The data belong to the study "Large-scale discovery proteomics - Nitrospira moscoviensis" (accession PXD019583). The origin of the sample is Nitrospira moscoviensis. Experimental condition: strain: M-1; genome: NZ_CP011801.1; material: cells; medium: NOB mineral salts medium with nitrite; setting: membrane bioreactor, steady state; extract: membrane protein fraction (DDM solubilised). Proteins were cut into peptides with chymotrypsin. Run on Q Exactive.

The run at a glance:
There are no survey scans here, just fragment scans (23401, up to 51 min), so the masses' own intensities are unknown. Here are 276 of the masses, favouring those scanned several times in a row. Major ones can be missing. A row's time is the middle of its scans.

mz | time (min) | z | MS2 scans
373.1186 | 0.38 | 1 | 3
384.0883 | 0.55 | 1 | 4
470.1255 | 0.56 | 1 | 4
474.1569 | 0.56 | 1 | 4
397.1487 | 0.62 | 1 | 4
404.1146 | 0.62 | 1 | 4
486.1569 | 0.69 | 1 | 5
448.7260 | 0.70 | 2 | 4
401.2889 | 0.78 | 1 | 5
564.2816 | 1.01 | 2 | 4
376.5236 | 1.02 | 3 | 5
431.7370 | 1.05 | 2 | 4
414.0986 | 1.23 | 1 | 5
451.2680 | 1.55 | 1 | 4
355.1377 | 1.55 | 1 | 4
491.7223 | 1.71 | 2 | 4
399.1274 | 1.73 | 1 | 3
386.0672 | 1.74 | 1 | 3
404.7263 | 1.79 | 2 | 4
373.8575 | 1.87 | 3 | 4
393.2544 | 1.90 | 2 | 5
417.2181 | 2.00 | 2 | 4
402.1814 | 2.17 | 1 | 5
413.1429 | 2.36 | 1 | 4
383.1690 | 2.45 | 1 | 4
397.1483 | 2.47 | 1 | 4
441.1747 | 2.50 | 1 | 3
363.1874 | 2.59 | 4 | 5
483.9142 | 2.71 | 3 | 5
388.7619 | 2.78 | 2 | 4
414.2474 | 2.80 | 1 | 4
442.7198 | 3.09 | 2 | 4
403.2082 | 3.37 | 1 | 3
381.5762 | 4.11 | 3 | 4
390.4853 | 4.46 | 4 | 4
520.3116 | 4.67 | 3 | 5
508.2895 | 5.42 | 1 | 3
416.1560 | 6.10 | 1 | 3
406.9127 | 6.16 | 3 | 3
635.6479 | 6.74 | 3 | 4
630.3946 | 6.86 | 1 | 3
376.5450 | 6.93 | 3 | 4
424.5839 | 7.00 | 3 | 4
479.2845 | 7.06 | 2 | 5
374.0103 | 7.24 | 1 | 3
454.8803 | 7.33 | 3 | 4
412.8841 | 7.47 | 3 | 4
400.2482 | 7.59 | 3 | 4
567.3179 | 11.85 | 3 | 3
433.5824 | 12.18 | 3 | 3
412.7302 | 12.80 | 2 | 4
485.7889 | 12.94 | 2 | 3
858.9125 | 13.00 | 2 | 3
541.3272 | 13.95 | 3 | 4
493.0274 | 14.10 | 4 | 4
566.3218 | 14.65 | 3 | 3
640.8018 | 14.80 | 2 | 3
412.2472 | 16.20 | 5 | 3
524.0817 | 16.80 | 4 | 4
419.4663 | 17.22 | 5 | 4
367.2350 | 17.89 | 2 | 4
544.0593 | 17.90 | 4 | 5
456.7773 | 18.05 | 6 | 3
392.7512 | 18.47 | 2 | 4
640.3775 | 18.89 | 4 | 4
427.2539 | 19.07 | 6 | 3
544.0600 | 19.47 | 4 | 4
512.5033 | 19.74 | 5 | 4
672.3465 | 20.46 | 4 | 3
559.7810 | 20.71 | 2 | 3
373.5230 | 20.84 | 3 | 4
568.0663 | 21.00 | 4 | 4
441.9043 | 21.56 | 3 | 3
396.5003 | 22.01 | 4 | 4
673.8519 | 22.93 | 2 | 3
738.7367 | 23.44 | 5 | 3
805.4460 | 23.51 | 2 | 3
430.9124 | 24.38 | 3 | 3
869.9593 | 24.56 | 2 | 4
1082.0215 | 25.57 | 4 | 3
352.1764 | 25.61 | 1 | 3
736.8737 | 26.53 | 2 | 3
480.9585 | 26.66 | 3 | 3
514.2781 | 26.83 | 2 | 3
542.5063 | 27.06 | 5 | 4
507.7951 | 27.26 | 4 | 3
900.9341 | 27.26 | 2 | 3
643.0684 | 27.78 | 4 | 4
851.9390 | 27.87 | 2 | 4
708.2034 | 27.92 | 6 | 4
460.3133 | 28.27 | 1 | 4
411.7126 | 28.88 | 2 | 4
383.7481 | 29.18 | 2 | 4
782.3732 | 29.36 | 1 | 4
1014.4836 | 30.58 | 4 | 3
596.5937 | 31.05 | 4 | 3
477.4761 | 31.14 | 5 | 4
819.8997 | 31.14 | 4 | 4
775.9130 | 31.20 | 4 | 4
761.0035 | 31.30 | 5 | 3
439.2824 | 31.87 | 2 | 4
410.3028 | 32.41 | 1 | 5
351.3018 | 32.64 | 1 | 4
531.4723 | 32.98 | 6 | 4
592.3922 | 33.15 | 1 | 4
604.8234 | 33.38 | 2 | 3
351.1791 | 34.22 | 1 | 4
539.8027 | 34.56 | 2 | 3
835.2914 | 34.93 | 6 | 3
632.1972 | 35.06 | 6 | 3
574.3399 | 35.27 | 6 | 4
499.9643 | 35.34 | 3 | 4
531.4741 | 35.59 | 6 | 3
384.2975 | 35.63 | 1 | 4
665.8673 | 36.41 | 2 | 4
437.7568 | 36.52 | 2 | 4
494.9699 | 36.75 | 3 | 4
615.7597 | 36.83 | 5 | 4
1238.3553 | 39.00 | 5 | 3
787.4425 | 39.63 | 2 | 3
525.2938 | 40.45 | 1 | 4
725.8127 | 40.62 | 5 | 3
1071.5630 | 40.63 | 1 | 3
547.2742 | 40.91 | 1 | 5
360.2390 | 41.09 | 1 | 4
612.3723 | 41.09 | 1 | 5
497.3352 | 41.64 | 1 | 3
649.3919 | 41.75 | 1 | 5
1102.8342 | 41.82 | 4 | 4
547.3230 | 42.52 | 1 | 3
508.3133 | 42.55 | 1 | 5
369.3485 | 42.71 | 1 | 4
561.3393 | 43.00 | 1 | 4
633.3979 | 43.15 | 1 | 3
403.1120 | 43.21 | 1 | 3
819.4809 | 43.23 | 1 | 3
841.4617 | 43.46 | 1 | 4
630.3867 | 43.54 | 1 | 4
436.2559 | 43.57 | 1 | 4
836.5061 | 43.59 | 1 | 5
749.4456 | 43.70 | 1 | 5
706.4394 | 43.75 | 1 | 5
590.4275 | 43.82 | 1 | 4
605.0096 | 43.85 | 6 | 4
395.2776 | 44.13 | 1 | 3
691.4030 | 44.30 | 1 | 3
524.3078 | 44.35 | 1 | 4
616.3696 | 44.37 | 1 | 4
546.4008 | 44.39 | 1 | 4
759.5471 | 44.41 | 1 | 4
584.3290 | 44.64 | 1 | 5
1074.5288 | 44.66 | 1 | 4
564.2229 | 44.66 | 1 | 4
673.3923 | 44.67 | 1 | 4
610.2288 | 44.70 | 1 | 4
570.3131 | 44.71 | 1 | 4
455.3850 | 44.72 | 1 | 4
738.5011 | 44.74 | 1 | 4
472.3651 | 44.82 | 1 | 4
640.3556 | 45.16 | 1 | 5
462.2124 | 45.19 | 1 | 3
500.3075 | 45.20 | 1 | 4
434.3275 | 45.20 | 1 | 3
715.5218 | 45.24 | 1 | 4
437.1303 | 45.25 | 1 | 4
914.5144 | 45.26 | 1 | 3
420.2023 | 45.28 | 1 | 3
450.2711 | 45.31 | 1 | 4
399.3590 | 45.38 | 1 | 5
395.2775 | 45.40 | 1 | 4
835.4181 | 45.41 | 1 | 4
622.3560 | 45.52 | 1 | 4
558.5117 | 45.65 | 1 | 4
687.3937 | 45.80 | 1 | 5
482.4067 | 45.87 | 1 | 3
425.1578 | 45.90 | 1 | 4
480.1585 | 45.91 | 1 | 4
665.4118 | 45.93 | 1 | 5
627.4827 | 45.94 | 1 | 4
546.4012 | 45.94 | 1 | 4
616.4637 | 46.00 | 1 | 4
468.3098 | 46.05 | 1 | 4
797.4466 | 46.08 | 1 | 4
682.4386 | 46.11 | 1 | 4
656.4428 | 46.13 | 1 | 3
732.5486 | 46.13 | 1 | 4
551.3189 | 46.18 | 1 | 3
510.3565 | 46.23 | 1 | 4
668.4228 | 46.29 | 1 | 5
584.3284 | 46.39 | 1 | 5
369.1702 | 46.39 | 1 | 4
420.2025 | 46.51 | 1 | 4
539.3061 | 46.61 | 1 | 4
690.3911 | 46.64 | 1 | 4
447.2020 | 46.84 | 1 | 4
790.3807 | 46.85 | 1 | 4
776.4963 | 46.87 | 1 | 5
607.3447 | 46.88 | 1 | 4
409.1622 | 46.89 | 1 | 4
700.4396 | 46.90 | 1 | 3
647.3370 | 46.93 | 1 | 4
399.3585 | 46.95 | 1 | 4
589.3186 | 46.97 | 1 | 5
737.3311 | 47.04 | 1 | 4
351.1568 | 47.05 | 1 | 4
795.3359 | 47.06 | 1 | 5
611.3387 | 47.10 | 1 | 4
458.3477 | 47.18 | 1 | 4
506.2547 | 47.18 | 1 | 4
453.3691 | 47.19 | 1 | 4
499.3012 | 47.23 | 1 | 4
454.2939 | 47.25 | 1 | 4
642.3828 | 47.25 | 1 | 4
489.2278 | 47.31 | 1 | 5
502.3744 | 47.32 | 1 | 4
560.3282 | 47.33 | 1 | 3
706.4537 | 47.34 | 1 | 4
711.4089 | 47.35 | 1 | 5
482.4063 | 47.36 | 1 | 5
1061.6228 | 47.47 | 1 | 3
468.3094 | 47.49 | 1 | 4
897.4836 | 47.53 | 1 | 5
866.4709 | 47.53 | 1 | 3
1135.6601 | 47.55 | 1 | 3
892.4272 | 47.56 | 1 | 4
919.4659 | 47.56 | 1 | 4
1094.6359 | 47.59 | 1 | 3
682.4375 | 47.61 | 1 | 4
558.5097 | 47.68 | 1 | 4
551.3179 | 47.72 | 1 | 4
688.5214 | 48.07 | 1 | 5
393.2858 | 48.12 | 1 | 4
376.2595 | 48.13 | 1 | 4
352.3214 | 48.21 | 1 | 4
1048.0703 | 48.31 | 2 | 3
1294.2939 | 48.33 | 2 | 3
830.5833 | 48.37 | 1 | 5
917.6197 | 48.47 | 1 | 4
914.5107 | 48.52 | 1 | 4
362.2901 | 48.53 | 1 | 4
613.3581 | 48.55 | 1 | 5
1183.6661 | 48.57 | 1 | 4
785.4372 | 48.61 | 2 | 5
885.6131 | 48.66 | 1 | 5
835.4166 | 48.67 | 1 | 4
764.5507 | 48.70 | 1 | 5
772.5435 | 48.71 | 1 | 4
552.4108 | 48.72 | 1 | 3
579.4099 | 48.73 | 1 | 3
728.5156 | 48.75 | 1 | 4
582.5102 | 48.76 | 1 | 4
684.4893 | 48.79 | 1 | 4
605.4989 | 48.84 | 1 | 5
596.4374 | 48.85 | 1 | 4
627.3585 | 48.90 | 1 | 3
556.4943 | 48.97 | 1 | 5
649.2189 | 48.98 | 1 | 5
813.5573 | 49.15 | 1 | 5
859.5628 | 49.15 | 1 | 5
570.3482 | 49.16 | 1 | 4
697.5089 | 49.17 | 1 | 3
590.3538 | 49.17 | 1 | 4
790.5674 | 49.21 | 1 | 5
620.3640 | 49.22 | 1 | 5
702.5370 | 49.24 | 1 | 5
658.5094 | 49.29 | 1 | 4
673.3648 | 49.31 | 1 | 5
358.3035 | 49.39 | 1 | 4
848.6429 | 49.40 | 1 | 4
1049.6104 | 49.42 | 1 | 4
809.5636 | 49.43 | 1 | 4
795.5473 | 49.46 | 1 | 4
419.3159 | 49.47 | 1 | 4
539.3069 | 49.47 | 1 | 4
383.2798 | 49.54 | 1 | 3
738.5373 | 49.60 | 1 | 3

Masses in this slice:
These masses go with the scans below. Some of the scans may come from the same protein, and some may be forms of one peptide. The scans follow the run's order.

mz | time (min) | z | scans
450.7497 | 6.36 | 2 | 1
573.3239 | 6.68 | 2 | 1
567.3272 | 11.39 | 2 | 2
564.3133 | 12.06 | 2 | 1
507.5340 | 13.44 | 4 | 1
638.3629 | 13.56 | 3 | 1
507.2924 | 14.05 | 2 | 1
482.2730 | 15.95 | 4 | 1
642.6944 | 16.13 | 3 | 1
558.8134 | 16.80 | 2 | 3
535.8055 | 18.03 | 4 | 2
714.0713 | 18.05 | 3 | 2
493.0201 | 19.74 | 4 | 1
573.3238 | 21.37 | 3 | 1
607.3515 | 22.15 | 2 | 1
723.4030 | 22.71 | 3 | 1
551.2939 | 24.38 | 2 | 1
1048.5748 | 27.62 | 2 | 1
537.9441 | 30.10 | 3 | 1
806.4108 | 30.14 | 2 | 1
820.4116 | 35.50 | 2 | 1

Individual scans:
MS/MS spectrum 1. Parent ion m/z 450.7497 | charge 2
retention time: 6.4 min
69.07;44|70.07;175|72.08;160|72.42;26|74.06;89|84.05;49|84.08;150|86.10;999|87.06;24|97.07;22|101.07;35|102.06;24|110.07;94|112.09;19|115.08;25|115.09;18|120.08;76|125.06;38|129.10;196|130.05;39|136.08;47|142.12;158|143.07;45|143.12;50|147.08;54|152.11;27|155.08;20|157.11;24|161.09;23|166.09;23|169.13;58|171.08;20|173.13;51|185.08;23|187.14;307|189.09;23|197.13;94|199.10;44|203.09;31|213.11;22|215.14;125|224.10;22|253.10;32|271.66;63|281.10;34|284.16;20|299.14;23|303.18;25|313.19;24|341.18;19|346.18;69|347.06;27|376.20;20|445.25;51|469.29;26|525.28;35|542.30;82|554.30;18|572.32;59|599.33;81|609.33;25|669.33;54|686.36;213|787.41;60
Best match: ITSGPVGRN
Posterior probability: 0.99
Lower-ranked matches: n/a
Labelled peaks:
y3 346.18
y4 445.25
y5 542.30
y5 2+ 271.66
y6 599.33
y7 686.36
y8 787.41
b2 215.14
y5-NH3 525.28
y7-NH3 669.33
b2-H2O 197.13
b3-H2O 284.16
b4-H2O 341.18
a2 187.14
internal GP 155.08
internal TS-CO 161.09
internal TS-H2O 171.08
internal TS 189.09
imm(P) 70.07
imm(V) 72.08
imm(T) 74.06
imm(L/I) 86.10
imm(N) 87.06
imm(R-NH3) 112.09

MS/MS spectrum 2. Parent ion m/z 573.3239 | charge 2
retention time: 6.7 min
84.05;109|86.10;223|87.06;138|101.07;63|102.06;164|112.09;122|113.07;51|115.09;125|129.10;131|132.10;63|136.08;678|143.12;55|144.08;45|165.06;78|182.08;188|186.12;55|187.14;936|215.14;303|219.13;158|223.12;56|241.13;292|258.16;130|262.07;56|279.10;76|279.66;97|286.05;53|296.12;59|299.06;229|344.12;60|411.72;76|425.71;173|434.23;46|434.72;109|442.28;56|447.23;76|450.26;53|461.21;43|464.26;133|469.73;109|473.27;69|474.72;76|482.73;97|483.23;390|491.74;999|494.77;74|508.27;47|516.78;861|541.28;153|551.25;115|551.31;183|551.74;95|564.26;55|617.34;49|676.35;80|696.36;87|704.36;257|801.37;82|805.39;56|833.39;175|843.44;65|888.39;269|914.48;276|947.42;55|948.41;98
Best match: TLARSNQRSL
Posterior probability: 0.99
Lower-ranked matches: n/a
Labelled peaks:
y1 132.10
y2 219.13
y5 617.34
y6 704.36
b2 215.14
b4 442.28
b8 2+ 464.26
y7-NH3 843.44
y8-NH3 914.48
a2 187.14
imm(Q-NH3) 84.05
imm(L/I) 86.10
imm(N) 87.06
imm(Q) 101.07
imm(R-NH3) 112.09

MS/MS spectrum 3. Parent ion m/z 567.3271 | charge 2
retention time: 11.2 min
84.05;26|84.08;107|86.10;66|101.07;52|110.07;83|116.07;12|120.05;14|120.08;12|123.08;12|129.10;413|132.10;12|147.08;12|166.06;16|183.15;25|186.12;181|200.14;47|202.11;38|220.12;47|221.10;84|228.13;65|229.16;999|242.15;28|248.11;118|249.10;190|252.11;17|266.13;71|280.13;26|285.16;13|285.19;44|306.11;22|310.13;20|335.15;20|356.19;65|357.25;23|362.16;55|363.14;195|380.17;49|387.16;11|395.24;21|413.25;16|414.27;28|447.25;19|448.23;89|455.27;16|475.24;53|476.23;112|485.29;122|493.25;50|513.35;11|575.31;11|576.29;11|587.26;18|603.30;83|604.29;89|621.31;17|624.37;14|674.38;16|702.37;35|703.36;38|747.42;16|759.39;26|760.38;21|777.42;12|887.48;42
Best match: QHNIQVGKPL
Posterior probability: 0.99
Lower-ranked matches: n/a
Labelled peaks:
y1 132.10
y2 229.16
y3 357.25
y4 414.27
y5 513.35
b2 266.13
b3 380.17
b4 493.25
b5 621.31
y6-NH3 624.37
b2-H2O 248.11
b2-NH3 249.10
b3-H2O 362.16
b3-NH3 363.14
b4-H2O 475.24
b4-NH3 476.23
b5-H2O 603.30
b5-NH3 604.29
b6-H2O 702.37
b6-NH3 703.36
b7-H2O 759.39
b7-NH3 760.38
b8-H2O 887.48
a1 101.07
internal GK 186.12
internal NI-CO 200.14
internal NI 228.13
internal IQ 242.15
internal HN 252.11
internal QVG 285.16
internal VGK 285.19
internal NIQ 356.19
internal QVGK 413.25
internal NIQV 455.27
imm(Q-NH3) 84.05
imm(K-NH3) 84.08
imm(L/I) 86.10
imm(H) 110.07

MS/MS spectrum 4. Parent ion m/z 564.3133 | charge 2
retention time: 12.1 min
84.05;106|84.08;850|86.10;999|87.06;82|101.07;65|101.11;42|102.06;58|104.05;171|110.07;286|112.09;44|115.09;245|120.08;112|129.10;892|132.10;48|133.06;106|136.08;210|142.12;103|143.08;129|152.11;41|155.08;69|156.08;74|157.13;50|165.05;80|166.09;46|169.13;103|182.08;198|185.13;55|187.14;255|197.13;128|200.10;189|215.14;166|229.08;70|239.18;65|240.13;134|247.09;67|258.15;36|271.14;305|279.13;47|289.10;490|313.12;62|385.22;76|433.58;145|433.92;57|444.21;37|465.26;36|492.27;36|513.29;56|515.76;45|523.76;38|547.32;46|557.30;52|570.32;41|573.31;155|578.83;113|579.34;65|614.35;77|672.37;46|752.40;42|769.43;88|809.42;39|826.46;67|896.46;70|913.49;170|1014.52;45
Compared with scan 1, this peptide measures about 227.13 Da heavier. Recurring here: that scan's b2. Moved by the same mass, divided by the ion's charge: that scan's y3 to 573.31 (y5 here), y5 to 769.43 (y7 here), y5 2+ to 385.22 (y7 2+ here), y6 to 826.46 (y8 here), y7 to 913.49 (y9 here).
Best match: ITSGPVGRNLN
Posterior probability: 0.99
Lower-ranked matches: n/a
Labelled peaks:
y1 133.06
y5 573.31
y7 769.43
y7 2+ 385.22
y8 826.46
y9 913.49
b2 215.14
y9-NH3 896.46
b2-H2O 197.13
a2 187.14
imm(L/I) 86.10
imm(N) 87.06
imm(R-NH3) 112.09

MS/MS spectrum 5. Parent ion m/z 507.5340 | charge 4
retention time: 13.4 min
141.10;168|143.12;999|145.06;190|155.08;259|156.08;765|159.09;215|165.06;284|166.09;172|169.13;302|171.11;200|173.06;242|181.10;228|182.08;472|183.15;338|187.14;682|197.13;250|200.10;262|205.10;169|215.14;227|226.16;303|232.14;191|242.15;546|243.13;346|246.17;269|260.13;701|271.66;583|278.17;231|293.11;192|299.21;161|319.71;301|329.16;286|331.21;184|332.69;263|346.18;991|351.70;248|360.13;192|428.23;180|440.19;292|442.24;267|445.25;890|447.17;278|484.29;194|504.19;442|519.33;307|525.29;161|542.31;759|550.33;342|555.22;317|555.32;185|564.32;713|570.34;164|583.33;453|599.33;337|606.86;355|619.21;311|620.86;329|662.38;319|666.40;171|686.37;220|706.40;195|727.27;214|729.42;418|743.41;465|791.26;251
Against scan 1, this peptide measures about 1126.62 Da heavier. The peaks in common include that scan's y3, y4, y5, y5 2+, y6 and y7.
Best match: TLARSNQRSLITSGPVGRN
Posterior probability: 0.90
Lower-ranked matches: n/a
Labelled peaks:
y3 346.18
y4 445.25
y5 542.31
y5 2+ 271.66
y6 599.33
y7 686.37
b2 215.14
b10 2+ 564.32
b11 2+ 620.86
b14 2+ 743.41
y3-NH3 329.16
y4-NH3 428.23
y5-NH3 525.29
y9-NH3 2+ 442.24
b2-H2O 197.13
b10-H2O 2+ 555.32
b12-H2O 2+ 662.38
a2 187.14

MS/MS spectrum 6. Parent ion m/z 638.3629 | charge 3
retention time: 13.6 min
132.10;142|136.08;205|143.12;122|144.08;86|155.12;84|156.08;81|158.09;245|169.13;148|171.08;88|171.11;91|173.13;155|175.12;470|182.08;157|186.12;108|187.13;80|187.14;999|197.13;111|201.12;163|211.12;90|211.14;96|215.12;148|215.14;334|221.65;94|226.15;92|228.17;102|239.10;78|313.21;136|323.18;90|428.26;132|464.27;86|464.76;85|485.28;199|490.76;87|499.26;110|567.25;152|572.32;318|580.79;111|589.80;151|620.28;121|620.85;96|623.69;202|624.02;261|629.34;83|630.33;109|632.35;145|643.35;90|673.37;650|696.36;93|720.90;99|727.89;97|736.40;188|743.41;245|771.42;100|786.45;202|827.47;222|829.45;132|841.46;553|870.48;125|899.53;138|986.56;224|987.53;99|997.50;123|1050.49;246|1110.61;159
Against scan 5, the neutral mass is about 114.04 Da lighter. Recurring here: scan 5's b2, b11 2+ and b14 2+. Shifted by that mass: scan 5's y5 to 428.26 (y4 here), y6 to 485.28 (y5 here), y7 to 572.32 (y6 here).
Best match: TLARSNQRSLITSGPVGR
Posterior probability: 0.99
Lower-ranked matches: n/a
Labelled peaks:
y1 175.12
y4 428.26
y5 485.28
y6 572.32
y7 673.37
y8 786.45
y9 899.53
y10 986.56
y14 2+ 736.40
b2 215.14
b6 643.35
b7 771.42
b8 2+ 464.27
b11 2+ 620.85
b14 2+ 743.41
b16 2+ 841.46
y1-NH3 158.09
y2-NH3 215.12
y14-NH3 2+ 727.89
b2-H2O 197.13
b9-NH3 997.50
b9-NH3 2+ 499.26
b10-NH3 1110.61
a2 187.14
parent-H2O 3+ 632.35
internal SL-CO 173.13
internal SL 201.12

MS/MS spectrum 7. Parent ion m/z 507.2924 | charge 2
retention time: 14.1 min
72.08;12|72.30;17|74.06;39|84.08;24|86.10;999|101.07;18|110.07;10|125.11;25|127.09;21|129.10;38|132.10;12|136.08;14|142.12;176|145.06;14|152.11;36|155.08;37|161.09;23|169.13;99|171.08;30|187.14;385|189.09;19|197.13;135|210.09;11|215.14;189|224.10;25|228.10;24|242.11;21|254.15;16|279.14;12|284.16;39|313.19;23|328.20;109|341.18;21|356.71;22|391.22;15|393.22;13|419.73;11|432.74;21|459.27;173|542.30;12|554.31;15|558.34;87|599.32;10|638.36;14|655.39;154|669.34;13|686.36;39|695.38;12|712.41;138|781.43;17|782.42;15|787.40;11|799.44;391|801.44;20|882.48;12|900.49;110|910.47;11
Against scan 1, this peptide measures about 113.09 Da heavier. The peaks in common include scan 1's b2. Shifted by that mass, divided by the ion's charge: that scan's y3 to 459.27 (y4 here), y4 to 558.34 (y5 here), y5 to 655.39 (y6 here), y5 2+ to 328.20 (y6 2+ here), y6 to 712.41 (y7 here).
Best match: ITSGPVGRNL
Posterior probability: 0.99
Lower-ranked matches: n/a
Labelled peaks:
y1 132.10
y4 459.27
y5 558.34
y6 655.39
y6 2+ 328.20
y7 712.41
y7 2+ 356.71
y8 799.44
y9 900.49
b2 215.14
b9 882.48
y6-NH3 638.36
y7-NH3 695.38
y8-H2O 781.43
y8-NH3 782.42
y8-H2O 2+ 391.22
b2-H2O 197.13
b3-H2O 284.16
b4-H2O 341.18
b9-H2O 2+ 432.74
a2 187.14
internal GP-CO 127.09
internal SG 145.06
internal GP 155.08
internal TS-CO 161.09
internal TS-H2O 171.08
internal TS 189.09
internal SGP-H2O 224.10
internal SGP 242.11
internal GPV 254.15
imm(V) 72.08
imm(T) 74.06
imm(L/I) 86.10

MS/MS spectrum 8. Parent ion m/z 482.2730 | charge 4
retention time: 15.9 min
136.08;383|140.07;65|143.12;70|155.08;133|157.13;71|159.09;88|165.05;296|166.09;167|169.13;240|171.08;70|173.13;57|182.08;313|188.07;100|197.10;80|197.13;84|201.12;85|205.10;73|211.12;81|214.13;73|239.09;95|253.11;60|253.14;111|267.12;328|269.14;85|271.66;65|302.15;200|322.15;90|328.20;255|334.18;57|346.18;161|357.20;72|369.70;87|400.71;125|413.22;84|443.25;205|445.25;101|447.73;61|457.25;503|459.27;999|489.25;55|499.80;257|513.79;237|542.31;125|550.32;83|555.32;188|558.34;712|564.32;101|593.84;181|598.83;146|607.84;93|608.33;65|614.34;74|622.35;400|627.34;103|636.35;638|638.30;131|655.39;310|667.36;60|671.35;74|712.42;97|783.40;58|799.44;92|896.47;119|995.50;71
Against scan 7, the neutral mass is about 912.49 Da heavier. Shared peaks include that scan's y4, y5, y6, y6 2+, y7 and y8.
Best match: ARSNQRSLITSGPVGRNL
Posterior probability: 0.99
Lower-ranked matches: n/a
Labelled peaks:
y4 459.27
y5 558.34
y6 655.39
y6 2+ 328.20
y7 712.42
y8 799.44
b6 2+ 357.20
b7 2+ 400.71
b8 2+ 457.25
b9 2+ 513.79
b10 2+ 564.32
b11 2+ 607.84
b12 2+ 636.35
b2-NH3 211.12
b7-NH3 783.40
b8-NH3 896.47
b10-H2O 2+ 555.32
b11-H2O 2+ 598.83
b12-H2O 2+ 627.34
internal GP 155.08
internal PV-CO 169.13
internal SL-CO 173.13
internal PV 197.13
internal SL 201.12
internal GR 214.13

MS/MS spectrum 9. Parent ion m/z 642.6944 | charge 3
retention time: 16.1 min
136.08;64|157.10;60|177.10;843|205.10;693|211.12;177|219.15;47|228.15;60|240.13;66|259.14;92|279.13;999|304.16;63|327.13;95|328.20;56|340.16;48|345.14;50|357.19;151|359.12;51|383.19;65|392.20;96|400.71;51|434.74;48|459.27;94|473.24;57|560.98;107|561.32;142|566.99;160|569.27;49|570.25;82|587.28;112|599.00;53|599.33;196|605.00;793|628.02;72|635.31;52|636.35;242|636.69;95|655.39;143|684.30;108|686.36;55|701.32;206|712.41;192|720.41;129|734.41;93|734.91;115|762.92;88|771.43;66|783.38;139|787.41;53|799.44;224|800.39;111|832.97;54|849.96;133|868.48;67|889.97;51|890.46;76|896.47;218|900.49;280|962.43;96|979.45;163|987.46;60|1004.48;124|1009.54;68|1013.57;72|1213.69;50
The same neutral mass as scan 8, at another charge and at about the same time. Recurring here: that scan's b6 2+, b7 2+, b12 2+, y4, y6, y6 2+, y7 and y8.
Best match: ARSNQRSLITSGPVGRNL
Posterior probability: 0.99
Lower-ranked matches: n/a
Labelled peaks:
y4 459.27
y6 655.39
y6 2+ 328.20
y7 712.41
y8 799.44
y9 900.49
y10 1013.57
y12 1213.69
y16 2+ 849.96
b2 228.15
b6 2+ 357.19
b7 2+ 400.71
b12 2+ 636.35
b14 2+ 734.41
b15 2+ 762.92
b2-NH3 211.12
b7-NH3 2+ 392.20
b8-NH3 896.47
b11-NH3 2+ 599.33
parent-H2O 3+ 636.69
b14 2+ M+1 734.91
Likely co-fragmented peptide: GFVGGTEKNNPY [z=2] - b2 205.10, y2 279.13, b3 304.16, y5 635.31, y9 979.45, b10 1004.48

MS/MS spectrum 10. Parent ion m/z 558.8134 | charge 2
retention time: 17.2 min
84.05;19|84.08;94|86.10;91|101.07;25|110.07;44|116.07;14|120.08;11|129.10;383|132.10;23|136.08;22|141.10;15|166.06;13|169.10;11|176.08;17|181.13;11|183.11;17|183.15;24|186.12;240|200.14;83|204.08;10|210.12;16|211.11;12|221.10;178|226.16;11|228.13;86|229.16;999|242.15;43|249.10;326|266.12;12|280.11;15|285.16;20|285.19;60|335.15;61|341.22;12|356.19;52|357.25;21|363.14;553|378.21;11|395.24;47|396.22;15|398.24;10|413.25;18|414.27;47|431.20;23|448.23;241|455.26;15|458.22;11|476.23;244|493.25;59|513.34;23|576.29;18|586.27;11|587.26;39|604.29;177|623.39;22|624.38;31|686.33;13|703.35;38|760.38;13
Compared with scan 3, this peptide measures about 17.03 Da lighter. The peaks in common include that scan's y1, y2, y3, y4 and y5. Shifted by that mass: scan 3's b2 to 249.10, b3 to 363.14, b4 to 476.23, b5 to 604.29.
Best match: [-17.0265]-QHNIQVGKPL
Posterior probability: 0.99
Lower-ranked matches: n/a
Labelled peaks:
y1 132.10
y2 229.16
y3 357.25
y4 414.27
y5 513.34
b2 249.10
b3 363.14
b4 476.23
b5 604.29
b6 703.35
b7 760.38
y6-NH3 624.38
b4-H2O 458.22
b5-H2O 586.27
b5-NH3 587.26
b6-NH3 686.33
a1 84.05
a2 221.10
a3 335.15
a4 448.23
a5 576.29
internal GK 186.12
internal NI-CO 200.14
internal KP 226.16
internal NI 228.13
internal IQ 242.15
internal QVG 285.16
internal VGK 285.19
internal IQV 341.22
internal NIQ 356.19
internal IQVG 398.24
internal QVGK 413.25
internal NIQV 455.26
internal HNIQ 493.25
imm(K-NH3) 84.08
imm(L/I) 86.10
imm(Q) 101.07
imm(H) 110.07

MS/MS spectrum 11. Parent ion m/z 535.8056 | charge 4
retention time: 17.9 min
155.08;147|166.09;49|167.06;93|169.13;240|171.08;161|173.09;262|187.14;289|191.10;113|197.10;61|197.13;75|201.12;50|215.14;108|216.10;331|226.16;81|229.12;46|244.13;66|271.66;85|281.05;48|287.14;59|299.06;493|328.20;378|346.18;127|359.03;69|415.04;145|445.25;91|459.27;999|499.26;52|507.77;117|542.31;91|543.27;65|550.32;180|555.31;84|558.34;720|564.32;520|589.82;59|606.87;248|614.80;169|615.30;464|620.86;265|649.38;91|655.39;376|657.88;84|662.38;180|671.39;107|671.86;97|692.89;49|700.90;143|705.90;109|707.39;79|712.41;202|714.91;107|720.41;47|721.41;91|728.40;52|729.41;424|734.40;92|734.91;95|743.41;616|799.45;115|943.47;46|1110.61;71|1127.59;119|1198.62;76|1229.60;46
Relative to scan 5, the neutral mass is about 113.09 Da heavier. Shared peaks include that scan's b2, b10 2+, b11 2+ and b14 2+. Moved by the same mass, divided by the ion's charge: scan 5's y3 to 459.27 (y4 here), y4 to 558.34 (y5 here), y5 to 655.39 (y6 here), y5 2+ to 328.20 (y6 2+ here), y6 to 712.41 (y7 here).
Best match: TLARSNQRSLITSGPVGRNL
Posterior probability: 0.90
Lower-ranked matches: n/a
Labelled peaks:
y4 459.27
y5 558.34
y6 655.39
y6 2+ 328.20
y7 712.41
y8 799.45
b2 215.14
b9 2+ 507.77
b10 2+ 564.32
b11 2+ 620.86
b12 2+ 671.39
b13 2+ 714.91
b14 2+ 743.41
y2-NH3 229.12
b2-H2O 197.13
b10-NH3 1110.61
b10-H2O 2+ 555.31
b12-H2O 2+ 662.38
b13-H2O 2+ 705.90
b14-H2O 2+ 734.40
b14-NH3 2+ 734.91
a2 187.14
internal GP 155.08
internal SL 201.12

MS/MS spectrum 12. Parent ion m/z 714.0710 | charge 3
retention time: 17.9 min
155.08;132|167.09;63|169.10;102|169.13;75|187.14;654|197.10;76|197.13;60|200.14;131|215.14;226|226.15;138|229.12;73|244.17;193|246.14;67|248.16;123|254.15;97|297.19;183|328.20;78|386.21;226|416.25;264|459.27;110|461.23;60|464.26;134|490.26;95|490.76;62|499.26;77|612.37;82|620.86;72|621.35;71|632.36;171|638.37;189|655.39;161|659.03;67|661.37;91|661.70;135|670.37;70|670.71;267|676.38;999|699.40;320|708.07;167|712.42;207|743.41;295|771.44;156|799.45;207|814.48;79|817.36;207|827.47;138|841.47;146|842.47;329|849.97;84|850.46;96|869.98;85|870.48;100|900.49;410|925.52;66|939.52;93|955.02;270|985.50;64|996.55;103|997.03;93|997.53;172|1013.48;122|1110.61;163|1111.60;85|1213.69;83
The same neutral mass as scan 11, at another charge and at about the same time. The peaks in common include that scan's b2, b11 2+, b14 2+, y4, y6, y6 2+, y7 and y8.
Best match: TLARSNQRSLITSGPVGRNL
Posterior probability: 0.99
Lower-ranked matches: n/a
Labelled peaks:
y2 246.14
y4 459.27
y6 655.39
y6 2+ 328.20
y7 712.42
y8 799.45
y9 900.49
y12 1213.69
y16 2+ 849.97
b2 215.14
b7 2+ 386.21
b8 2+ 464.26
b11 2+ 620.86
b14 2+ 743.41
b16 2+ 841.47
b17 2+ 869.98
y2-NH3 229.12
y6-NH3 638.37
y10-NH3 996.55
y18-NH3 2+ 955.02
b2-H2O 197.13
b9-NH3 997.53
b9-NH3 2+ 499.26
b10-NH3 1110.61
b18-NH3 2+ 939.52
a2 187.14
parent-H2O 3+ 708.07
internal GP 155.08
internal GPV 254.15
y16 2+ M+1 850.46
b17 2+ M+1 870.48

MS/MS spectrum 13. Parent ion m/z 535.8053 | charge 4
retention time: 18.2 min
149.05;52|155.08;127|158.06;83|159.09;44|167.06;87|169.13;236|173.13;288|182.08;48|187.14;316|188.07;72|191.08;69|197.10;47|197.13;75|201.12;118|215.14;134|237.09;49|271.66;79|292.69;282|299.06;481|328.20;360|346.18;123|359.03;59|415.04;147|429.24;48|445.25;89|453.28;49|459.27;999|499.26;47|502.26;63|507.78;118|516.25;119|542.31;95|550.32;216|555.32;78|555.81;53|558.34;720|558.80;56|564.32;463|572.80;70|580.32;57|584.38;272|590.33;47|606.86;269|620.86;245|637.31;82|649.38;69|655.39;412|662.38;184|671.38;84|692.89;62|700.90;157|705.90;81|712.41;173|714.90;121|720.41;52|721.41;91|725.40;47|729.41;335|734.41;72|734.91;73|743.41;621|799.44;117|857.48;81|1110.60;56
Same neutral mass as scan 12, at another charge and at about the same time. Shared peaks include that scan's b2, b11 2+, b14 2+, y4, y6, y6 2+, y7 and y8.
Best match: TLARSNQRSLITSGPVGRNL
Posterior probability: 0.99
Lower-ranked matches: n/a
Labelled peaks:
y4 459.27
y5 558.34
y6 655.39
y6 2+ 328.20
y7 712.41
y8 799.44
b2 215.14
b9 2+ 507.78
b10 2+ 564.32
b11 2+ 620.86
b12 2+ 671.38
b13 2+ 714.90
b14 2+ 743.41
b17 3+ 580.32
b2-H2O 197.13
b9-NH3 2+ 499.26
b10-NH3 1110.60
b10-H2O 2+ 555.32
b10-NH3 2+ 555.81
b12-H2O 2+ 662.38
b13-H2O 2+ 705.90
b14-H2O 2+ 734.41
a2 187.14
internal GP 155.08
internal SL-CO 173.13
internal SL 201.12
b14-H2O 2+ M+1 734.91

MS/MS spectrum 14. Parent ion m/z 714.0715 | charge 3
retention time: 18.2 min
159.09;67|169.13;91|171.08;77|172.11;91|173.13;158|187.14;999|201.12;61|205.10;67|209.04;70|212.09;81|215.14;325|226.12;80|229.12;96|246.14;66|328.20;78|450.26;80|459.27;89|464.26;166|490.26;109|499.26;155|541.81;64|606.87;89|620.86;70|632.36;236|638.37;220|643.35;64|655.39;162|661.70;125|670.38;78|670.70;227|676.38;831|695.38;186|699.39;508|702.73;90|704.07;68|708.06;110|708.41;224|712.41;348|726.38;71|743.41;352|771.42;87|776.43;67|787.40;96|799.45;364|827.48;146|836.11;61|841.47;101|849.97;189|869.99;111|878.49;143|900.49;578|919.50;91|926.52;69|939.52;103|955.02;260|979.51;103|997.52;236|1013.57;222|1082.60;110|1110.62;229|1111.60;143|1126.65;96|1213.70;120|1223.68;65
The same neutral mass as scan 13, at another charge and at about the same time. Shared peaks include that scan's b2, b11 2+, b14 2+, y4, y6, y6 2+, y7 and y8.
Best match: TLARSNQRSLITSGPVGRNL
Posterior probability: 0.99
Lower-ranked matches: n/a
Labelled peaks:
y2 246.14
y4 459.27
y6 655.39
y6 2+ 328.20
y7 712.41
y8 799.45
y9 900.49
y10 1013.57
y11 1126.65
y12 1213.70
y16 2+ 849.97
b2 215.14
b6 643.35
b7 771.42
b8 2+ 464.26
b11 2+ 620.86
b14 2+ 743.41
b16 2+ 841.47
b17 2+ 869.99
y2-NH3 229.12
y6-NH3 638.37
y7-NH3 695.38
y17-NH3 2+ 919.50
y18-NH3 2+ 955.02
b9-NH3 997.52
b9-NH3 2+ 499.26
b10-NH3 1110.62
b11-NH3 1223.68
b18-NH3 2+ 939.52
a2 187.14
parent-H2O 3+ 708.06
parent-NH3 3+ 708.41
internal SL-CO 173.13
internal SL 201.12

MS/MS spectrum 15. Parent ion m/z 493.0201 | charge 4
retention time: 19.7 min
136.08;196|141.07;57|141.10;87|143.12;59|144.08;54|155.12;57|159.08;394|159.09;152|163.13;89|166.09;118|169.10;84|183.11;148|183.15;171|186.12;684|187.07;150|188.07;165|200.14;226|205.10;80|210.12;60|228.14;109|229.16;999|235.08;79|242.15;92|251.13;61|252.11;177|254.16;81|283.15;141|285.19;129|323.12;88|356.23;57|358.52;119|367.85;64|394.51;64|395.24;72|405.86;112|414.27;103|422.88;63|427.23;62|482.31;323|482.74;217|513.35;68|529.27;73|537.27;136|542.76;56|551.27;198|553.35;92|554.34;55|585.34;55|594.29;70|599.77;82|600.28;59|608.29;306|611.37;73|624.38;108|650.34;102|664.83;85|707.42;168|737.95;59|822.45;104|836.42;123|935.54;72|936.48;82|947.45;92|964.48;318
Compared with scan 3, the neutral mass is about 835.41 Da heavier. The peaks in common include scan 3's y2, y4 and y5.
Best match: NHRLEWQHNIQVGKPL
Posterior probability: 0.99
Lower-ranked matches: n/a
Labelled peaks:
y2 229.16
y4 414.27
y5 513.35
b2 252.11
b5 650.34
b6 836.42
b7 964.48
b7 2+ 482.74
b8 2+ 551.27
b8 3+ 367.85
b9 2+ 608.29
b9 3+ 405.86
b10 2+ 664.83
y6-NH3 624.38
b2-NH3 235.08
b7-NH3 947.45
b8-NH3 2+ 542.76
b9-NH3 2+ 599.77
a7 936.48
internal VGK 285.19
imm(W) 159.09

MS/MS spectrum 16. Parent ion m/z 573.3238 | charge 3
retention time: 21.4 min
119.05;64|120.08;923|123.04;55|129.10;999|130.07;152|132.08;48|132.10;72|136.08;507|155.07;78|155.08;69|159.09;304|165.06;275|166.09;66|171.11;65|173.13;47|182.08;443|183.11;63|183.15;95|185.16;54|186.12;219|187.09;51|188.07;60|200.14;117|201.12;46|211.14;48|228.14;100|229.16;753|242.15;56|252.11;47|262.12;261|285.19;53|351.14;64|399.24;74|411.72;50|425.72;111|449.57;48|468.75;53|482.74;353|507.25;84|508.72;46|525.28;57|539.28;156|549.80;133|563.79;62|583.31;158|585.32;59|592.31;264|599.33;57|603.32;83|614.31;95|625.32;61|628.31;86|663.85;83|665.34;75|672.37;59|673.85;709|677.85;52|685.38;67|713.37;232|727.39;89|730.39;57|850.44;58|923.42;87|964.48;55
Against scan 15, the neutral mass is about 251.10 Da lighter. The peaks in common include scan 15's y2. Moved by the same mass, divided by the ion's charge: that scan's b5 to 399.24 (b3 here), b6 to 585.32 (b4 here), b7 to 713.37 (b5 here), b8 2+ to 425.72 (b6 2+ here), b9 2+ to 482.74 (b7 2+ here).
Best match: RLEWQHNIQVGKPL
Posterior probability: 0.99
Lower-ranked matches: n/a
Labelled peaks:
y1 132.10
y2 229.16
b3 399.24
b4 585.32
b5 713.37
b6 850.44
b6 2+ 425.72
b7 964.48
b7 2+ 482.74
b8 2+ 539.28
b9 2+ 603.32
y2-H2O 211.14
a5 685.38
internal VGK 285.19
imm(W) 159.09

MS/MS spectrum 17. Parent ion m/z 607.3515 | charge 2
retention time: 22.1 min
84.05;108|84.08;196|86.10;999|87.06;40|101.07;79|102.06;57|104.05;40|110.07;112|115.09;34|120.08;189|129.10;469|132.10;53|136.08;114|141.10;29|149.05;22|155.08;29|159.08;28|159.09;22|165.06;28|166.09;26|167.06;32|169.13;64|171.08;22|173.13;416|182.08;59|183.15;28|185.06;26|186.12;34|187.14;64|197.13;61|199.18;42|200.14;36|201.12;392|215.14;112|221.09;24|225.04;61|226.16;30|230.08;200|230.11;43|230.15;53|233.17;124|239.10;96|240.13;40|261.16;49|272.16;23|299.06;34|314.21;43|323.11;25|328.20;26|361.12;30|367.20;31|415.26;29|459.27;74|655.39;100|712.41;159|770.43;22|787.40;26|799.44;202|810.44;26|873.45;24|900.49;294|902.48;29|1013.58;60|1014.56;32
Against scan 7, this peptide measures about 200.12 Da heavier. Recurring here: scan 7's y1, y4, y6, y6 2+, y7, y8 and y9. Shifted by that mass: scan 7's b2 to 415.26 (b4 here).
Best match: SLITSGPVGRNL
Posterior probability: 0.99
Lower-ranked matches: n/a
Labelled peaks:
y1 132.10
y4 459.27
y6 655.39
y6 2+ 328.20
y7 712.41
y8 799.44
y9 900.49
y10 1013.58
b2 201.12
b3 314.21
b4 415.26
a2 173.13
internal GP 155.08
internal PV-CO 169.13
internal IT-CO 187.14
internal PV 197.13
internal IT 215.14
imm(L/I) 86.10
imm(N) 87.06

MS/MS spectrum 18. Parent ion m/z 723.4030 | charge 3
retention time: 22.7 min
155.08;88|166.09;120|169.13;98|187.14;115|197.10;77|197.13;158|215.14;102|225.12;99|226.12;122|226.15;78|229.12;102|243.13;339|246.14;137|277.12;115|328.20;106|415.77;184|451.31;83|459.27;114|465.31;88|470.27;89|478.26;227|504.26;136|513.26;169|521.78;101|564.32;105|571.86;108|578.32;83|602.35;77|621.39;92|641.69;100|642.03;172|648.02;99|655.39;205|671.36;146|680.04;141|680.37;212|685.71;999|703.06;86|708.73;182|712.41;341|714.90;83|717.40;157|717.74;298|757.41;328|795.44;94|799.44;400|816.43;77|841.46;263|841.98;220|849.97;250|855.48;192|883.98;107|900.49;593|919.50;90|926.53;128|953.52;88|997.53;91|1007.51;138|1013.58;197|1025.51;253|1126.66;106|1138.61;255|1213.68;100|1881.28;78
Compared with scan 11, this peptide measures about 27.99 Da heavier. Recurring here: scan 11's y4, y6, y6 2+, y7 and y8. Moved by the same mass, divided by the ion's charge: that scan's b2 to 243.13, b9 2+ to 521.78, b10 2+ to 578.32, b14 2+ to 757.41.
Best match: [+27.9949]-TLARSNQRSLITSGPVGRNL
Posterior probability: 0.85
Lower-ranked matches: n/a
Labelled peaks:
y2 246.14
y4 459.27
y6 655.39
y6 2+ 328.20
y7 712.41
y8 799.44
y9 900.49
y10 1013.58
y11 1126.66
y12 1213.68
y16 2+ 849.97
b2 243.13
b4 470.27
b8 2+ 478.26
b9 2+ 521.78
b10 2+ 578.32
b14 2+ 757.41
b16 2+ 855.48
b17 2+ 883.98
y2-NH3 229.12
y16-NH3 2+ 841.46
y17-NH3 2+ 919.50
b2-H2O 225.12
b9-NH3 1025.51
b9-NH3 2+ 513.26
b10-NH3 1138.61
b18-NH3 2+ 953.52
a2 215.14
parent-H2O 3+ 717.40
parent-NH3 3+ 717.74
internal GP 155.08
internal PV-CO 169.13
internal PV 197.13

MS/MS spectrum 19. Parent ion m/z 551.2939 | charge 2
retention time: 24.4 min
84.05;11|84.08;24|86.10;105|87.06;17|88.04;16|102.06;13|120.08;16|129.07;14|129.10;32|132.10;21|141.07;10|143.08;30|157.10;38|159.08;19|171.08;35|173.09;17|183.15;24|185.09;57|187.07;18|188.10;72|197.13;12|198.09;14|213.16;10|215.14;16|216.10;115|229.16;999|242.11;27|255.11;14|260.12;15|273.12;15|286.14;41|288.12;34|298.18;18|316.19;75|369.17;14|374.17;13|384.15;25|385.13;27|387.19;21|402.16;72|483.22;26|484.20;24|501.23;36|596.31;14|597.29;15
Best match: NTGEVITASPL
Posterior probability: 0.99
Lower-ranked matches: n/a
Labelled peaks:
y1 132.10
y2 229.16
y3 316.19
b2 216.10
b3 273.12
b4 402.16
b5 501.23
y3-H2O 298.18
b2-H2O 198.09
b3-H2O 255.11
b4-H2O 384.15
b4-NH3 385.13
b5-H2O 483.22
b5-NH3 484.20
b6-H2O 596.31
b6-NH3 597.29
a1 87.06
a2 188.10
a4 374.17
internal TG-H2O 141.07
internal SP-CO 157.10
internal TG 159.08
internal TA 173.09
internal SP 185.09
internal GE 187.07
internal IT-H2O 197.13
internal VI 213.16
internal IT 215.14
internal TAS-H2O 242.11
internal TAS 260.12
internal GEV 286.14
internal TGE 288.12
internal TGEV 387.19
imm(E-H2O) 84.05
imm(L/I) 86.10
imm(E) 102.06

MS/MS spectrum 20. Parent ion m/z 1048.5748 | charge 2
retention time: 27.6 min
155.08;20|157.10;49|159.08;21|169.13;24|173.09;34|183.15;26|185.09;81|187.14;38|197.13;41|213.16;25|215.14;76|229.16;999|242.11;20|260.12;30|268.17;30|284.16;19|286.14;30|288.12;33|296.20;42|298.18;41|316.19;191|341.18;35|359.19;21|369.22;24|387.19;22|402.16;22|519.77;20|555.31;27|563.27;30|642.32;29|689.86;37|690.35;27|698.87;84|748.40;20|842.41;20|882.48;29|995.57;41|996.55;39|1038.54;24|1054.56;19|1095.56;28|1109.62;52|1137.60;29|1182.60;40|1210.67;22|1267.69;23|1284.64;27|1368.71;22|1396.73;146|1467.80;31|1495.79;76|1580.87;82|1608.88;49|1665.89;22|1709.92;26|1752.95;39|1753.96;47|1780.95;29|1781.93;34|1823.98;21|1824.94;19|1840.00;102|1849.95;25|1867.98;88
Against scan 19, this peptide measures about 994.56 Da heavier. Shared peaks include that scan's y2 and y3. Moved by the same mass: that scan's b2 to 1210.67 (b12 here), b3 to 1267.69 (b13 here), b4 to 1396.73 (b14 here), b5 to 1495.79 (b15 here).
Best match: ITSGPVGRNLNTGEVITASPL
Posterior probability: 0.99
Lower-ranked matches: n/a
Labelled peaks:
y2 229.16
y3 316.19
b2 215.14
b4 359.19
b6 555.31
b9 882.48
b10 995.57
b11 1109.62
b12 1210.67
b13 1267.69
b14 1396.73
b14 2+ 698.87
b15 1495.79
b15 2+ 748.40
b16 1608.88
b17 1709.92
b18 1780.95
b19 1867.98
y3-H2O 298.18
y4-H2O 369.22
y14-NH3 1467.80
b2-H2O 197.13
b3-H2O 284.16
b4-H2O 341.18
b14-H2O 2+ 689.86
b14-NH3 2+ 690.35
b19-H2O 1849.95
a2 187.14
a16 1580.87
a18 1752.95
a19 1840.00
internal GP 155.08
internal VG 157.10
internal TG 159.08
internal TA 173.09
internal SP 185.09
internal VI 213.16
internal SGP 242.11
internal TAS 260.12
internal GEV 286.14
internal TGE 288.12
internal TGEV 387.19
internal NTGE 402.16
a18 M+1 1753.96

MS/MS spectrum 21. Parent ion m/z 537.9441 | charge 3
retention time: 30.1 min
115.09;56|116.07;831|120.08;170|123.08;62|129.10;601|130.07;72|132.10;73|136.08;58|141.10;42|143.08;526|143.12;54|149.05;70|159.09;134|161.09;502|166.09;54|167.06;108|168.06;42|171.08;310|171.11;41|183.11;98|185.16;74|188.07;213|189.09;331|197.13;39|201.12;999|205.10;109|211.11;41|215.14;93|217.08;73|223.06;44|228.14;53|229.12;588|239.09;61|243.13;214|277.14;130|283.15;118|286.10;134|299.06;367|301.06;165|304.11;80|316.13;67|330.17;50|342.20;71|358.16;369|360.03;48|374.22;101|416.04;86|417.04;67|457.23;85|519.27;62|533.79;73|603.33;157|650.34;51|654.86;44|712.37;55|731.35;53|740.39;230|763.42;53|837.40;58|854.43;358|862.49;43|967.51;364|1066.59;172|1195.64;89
Best match: STDLEVLNHRLEW
Posterior probability: 0.99
Lower-ranked matches: n/a
Labelled peaks:
y1 205.10
y4 603.33
y5 740.39
y6 854.43
y7 967.51
y8 1066.59
y8 2+ 533.79
y9 1195.64
y10 2+ 654.86
y11 2+ 712.37
b2 189.09
b3 304.11
y2-H2O 316.13
y6-NH3 837.40
b2-H2O 171.08
b3-H2O 286.10
a2 161.09
internal TDL 330.17
internal LEV 342.20
internal DLE 358.16
internal DLEV 457.23
imm(W) 159.09

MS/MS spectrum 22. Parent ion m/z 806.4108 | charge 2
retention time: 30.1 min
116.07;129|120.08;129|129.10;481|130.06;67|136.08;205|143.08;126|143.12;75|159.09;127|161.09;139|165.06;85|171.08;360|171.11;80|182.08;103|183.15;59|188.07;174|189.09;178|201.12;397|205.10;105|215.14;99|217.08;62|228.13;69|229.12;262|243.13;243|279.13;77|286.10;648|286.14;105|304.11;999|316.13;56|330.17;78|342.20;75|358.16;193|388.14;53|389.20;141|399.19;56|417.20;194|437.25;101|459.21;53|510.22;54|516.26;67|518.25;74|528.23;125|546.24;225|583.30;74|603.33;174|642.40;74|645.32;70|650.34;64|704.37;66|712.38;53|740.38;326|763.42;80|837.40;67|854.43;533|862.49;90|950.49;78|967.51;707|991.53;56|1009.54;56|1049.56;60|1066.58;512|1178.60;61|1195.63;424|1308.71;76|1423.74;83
Same neutral mass as scan 21, at another charge and at about the same time. The peaks in common include scan 21's b3, y1, y4, y5, y6, y7, y8 and y9.
Best match: STDLEVLNHRLEW
Posterior probability: 0.99
Lower-ranked matches: n/a
Labelled peaks:
y1 205.10
y4 603.33
y5 740.38
y6 854.43
y7 967.51
y8 1066.58
y9 1195.63
y10 1308.71
y11 1423.74
b2 189.09
b3 304.11
b4 417.20
b5 546.24
b6 645.32
b10 2+ 583.30
b12 2+ 704.37
y2-H2O 316.13
y6-NH3 837.40
y7-NH3 950.49
y8-NH3 1049.56
y9-NH3 1178.60
b2-H2O 171.08
b3-H2O 286.10
b4-H2O 399.19
b5-H2O 528.23
a2 161.09
a4 389.20
a5 518.25
internal DL-CO 201.12
internal LE-CO 215.14
internal TD 217.08
internal LN 228.13
internal DL 229.12
internal LE 243.13
internal TDL 330.17
internal LEV 342.20
internal DLE 358.16
internal TDLE 459.21
imm(W) 159.09

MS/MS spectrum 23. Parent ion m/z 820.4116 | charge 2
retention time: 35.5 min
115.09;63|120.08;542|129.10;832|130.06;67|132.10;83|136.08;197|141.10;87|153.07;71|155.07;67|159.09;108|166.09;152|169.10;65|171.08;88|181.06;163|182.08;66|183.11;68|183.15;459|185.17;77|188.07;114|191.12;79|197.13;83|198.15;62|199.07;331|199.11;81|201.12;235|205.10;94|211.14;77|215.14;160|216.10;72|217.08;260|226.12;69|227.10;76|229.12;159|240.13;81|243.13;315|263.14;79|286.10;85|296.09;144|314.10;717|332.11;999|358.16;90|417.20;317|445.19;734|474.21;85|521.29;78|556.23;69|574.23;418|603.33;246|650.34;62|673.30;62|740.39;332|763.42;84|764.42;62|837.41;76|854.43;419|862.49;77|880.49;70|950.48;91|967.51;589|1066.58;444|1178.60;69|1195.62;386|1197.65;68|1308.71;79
Against scan 21, this peptide measures about 28.00 Da heavier. Shared peaks include scan 21's y1, y4, y5, y6, y7, y8 and y9. Moved by the same mass: scan 21's b2 to 217.08, b3 to 332.11.
Best match: [+27.9949]-STDLEVLNHRLEW
Posterior probability: 0.90
Lower-ranked matches: n/a
Labelled peaks:
y1 205.10
y4 603.33
y5 740.39
y6 854.43
y7 967.51
y8 1066.58
y9 1195.62
y10 1308.71
b2 217.08
b3 332.11
b4 445.19
b5 574.23
b6 673.30
y6-NH3 837.41
y7-NH3 950.48
y9-NH3 1178.60
b2-H2O 199.07
b3-H2O 314.10
b5-H2O 556.23
a4 417.20
internal DL-CO 201.12
internal LE-CO 215.14
internal DL 229.12
internal LE 243.13
internal DLE 358.16
internal LNHR 521.29
imm(W) 159.09

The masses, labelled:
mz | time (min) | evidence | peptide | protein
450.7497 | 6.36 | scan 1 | ITSGPVGRN | Putative Vitamin B12 transporter BtuB (A0A0K2GBC1)
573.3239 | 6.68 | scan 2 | TLARSNQRSL | Putative Vitamin B12 transporter BtuB (A0A0K2GBC1)
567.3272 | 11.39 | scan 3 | QHNIQVGKPL | Putative Vitamin B12 transporter BtuB (A0A0K2GBC1)
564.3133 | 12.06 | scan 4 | ITSGPVGRNLN | Putative Vitamin B12 transporter BtuB (A0A0K2GBC1)
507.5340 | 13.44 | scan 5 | TLARSNQRSLITSGPVGRN | Putative Vitamin B12 transporter BtuB (A0A0K2GBC1)
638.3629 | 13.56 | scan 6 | TLARSNQRSLITSGPVGR | Putative Vitamin B12 transporter BtuB (A0A0K2GBC1)
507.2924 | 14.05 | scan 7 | ITSGPVGRNL | Putative Vitamin B12 transporter BtuB (A0A0K2GBC1)
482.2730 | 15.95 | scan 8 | ARSNQRSLITSGPVGRNL | Putative Vitamin B12 transporter BtuB (A0A0K2GBC1)
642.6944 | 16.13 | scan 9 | ARSNQRSLITSGPVGRNL | Putative Vitamin B12 transporter BtuB (A0A0K2GBC1)
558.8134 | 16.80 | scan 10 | [-17.0265]-QHNIQVGKPL | Putative Vitamin B12 transporter BtuB (A0A0K2GBC1)
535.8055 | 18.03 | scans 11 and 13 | TLARSNQRSLITSGPVGRNL | Putative Vitamin B12 transporter BtuB (A0A0K2GBC1)
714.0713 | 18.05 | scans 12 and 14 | TLARSNQRSLITSGPVGRNL | Putative Vitamin B12 transporter BtuB (A0A0K2GBC1)
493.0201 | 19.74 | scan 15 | NHRLEWQHNIQVGKPL | Putative Vitamin B12 transporter BtuB (A0A0K2GBC1)
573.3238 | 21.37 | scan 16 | RLEWQHNIQVGKPL | Putative Vitamin B12 transporter BtuB (A0A0K2GBC1)
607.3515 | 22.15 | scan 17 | SLITSGPVGRNL | Putative Vitamin B12 transporter BtuB (A0A0K2GBC1)
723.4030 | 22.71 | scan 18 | [+27.9949]-TLARSNQRSLITSGPVGRNL | Putative Vitamin B12 transporter BtuB (A0A0K2GBC1)
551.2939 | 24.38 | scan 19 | NTGEVITASPL | Putative Vitamin B12 transporter BtuB (A0A0K2GBC1)
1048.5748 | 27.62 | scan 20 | ITSGPVGRNLNTGEVITASPL | Putative Vitamin B12 transporter BtuB (A0A0K2GBC1)
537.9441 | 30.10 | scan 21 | STDLEVLNHRLEW | Putative Vitamin B12 transporter BtuB (A0A0K2GBC1)
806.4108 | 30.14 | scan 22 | STDLEVLNHRLEW | Putative Vitamin B12 transporter BtuB (A0A0K2GBC1)
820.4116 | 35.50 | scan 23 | [+27.9949]-STDLEVLNHRLEW | Putative Vitamin B12 transporter BtuB (A0A0K2GBC1)

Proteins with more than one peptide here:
- Scans 1, 2, 3, 4, 5, 6, 7, 8, 9, 10, 11, 12, 13, 14, 15, 16, 17, 18, 19, 20, 21, 22 and 23: 15 peptides of Putative Vitamin B12 transporter BtuB (NITMOv2_1830, A0A0K2GBC1). These scans cover residues 302-332 and 346-368 of its 674 residues.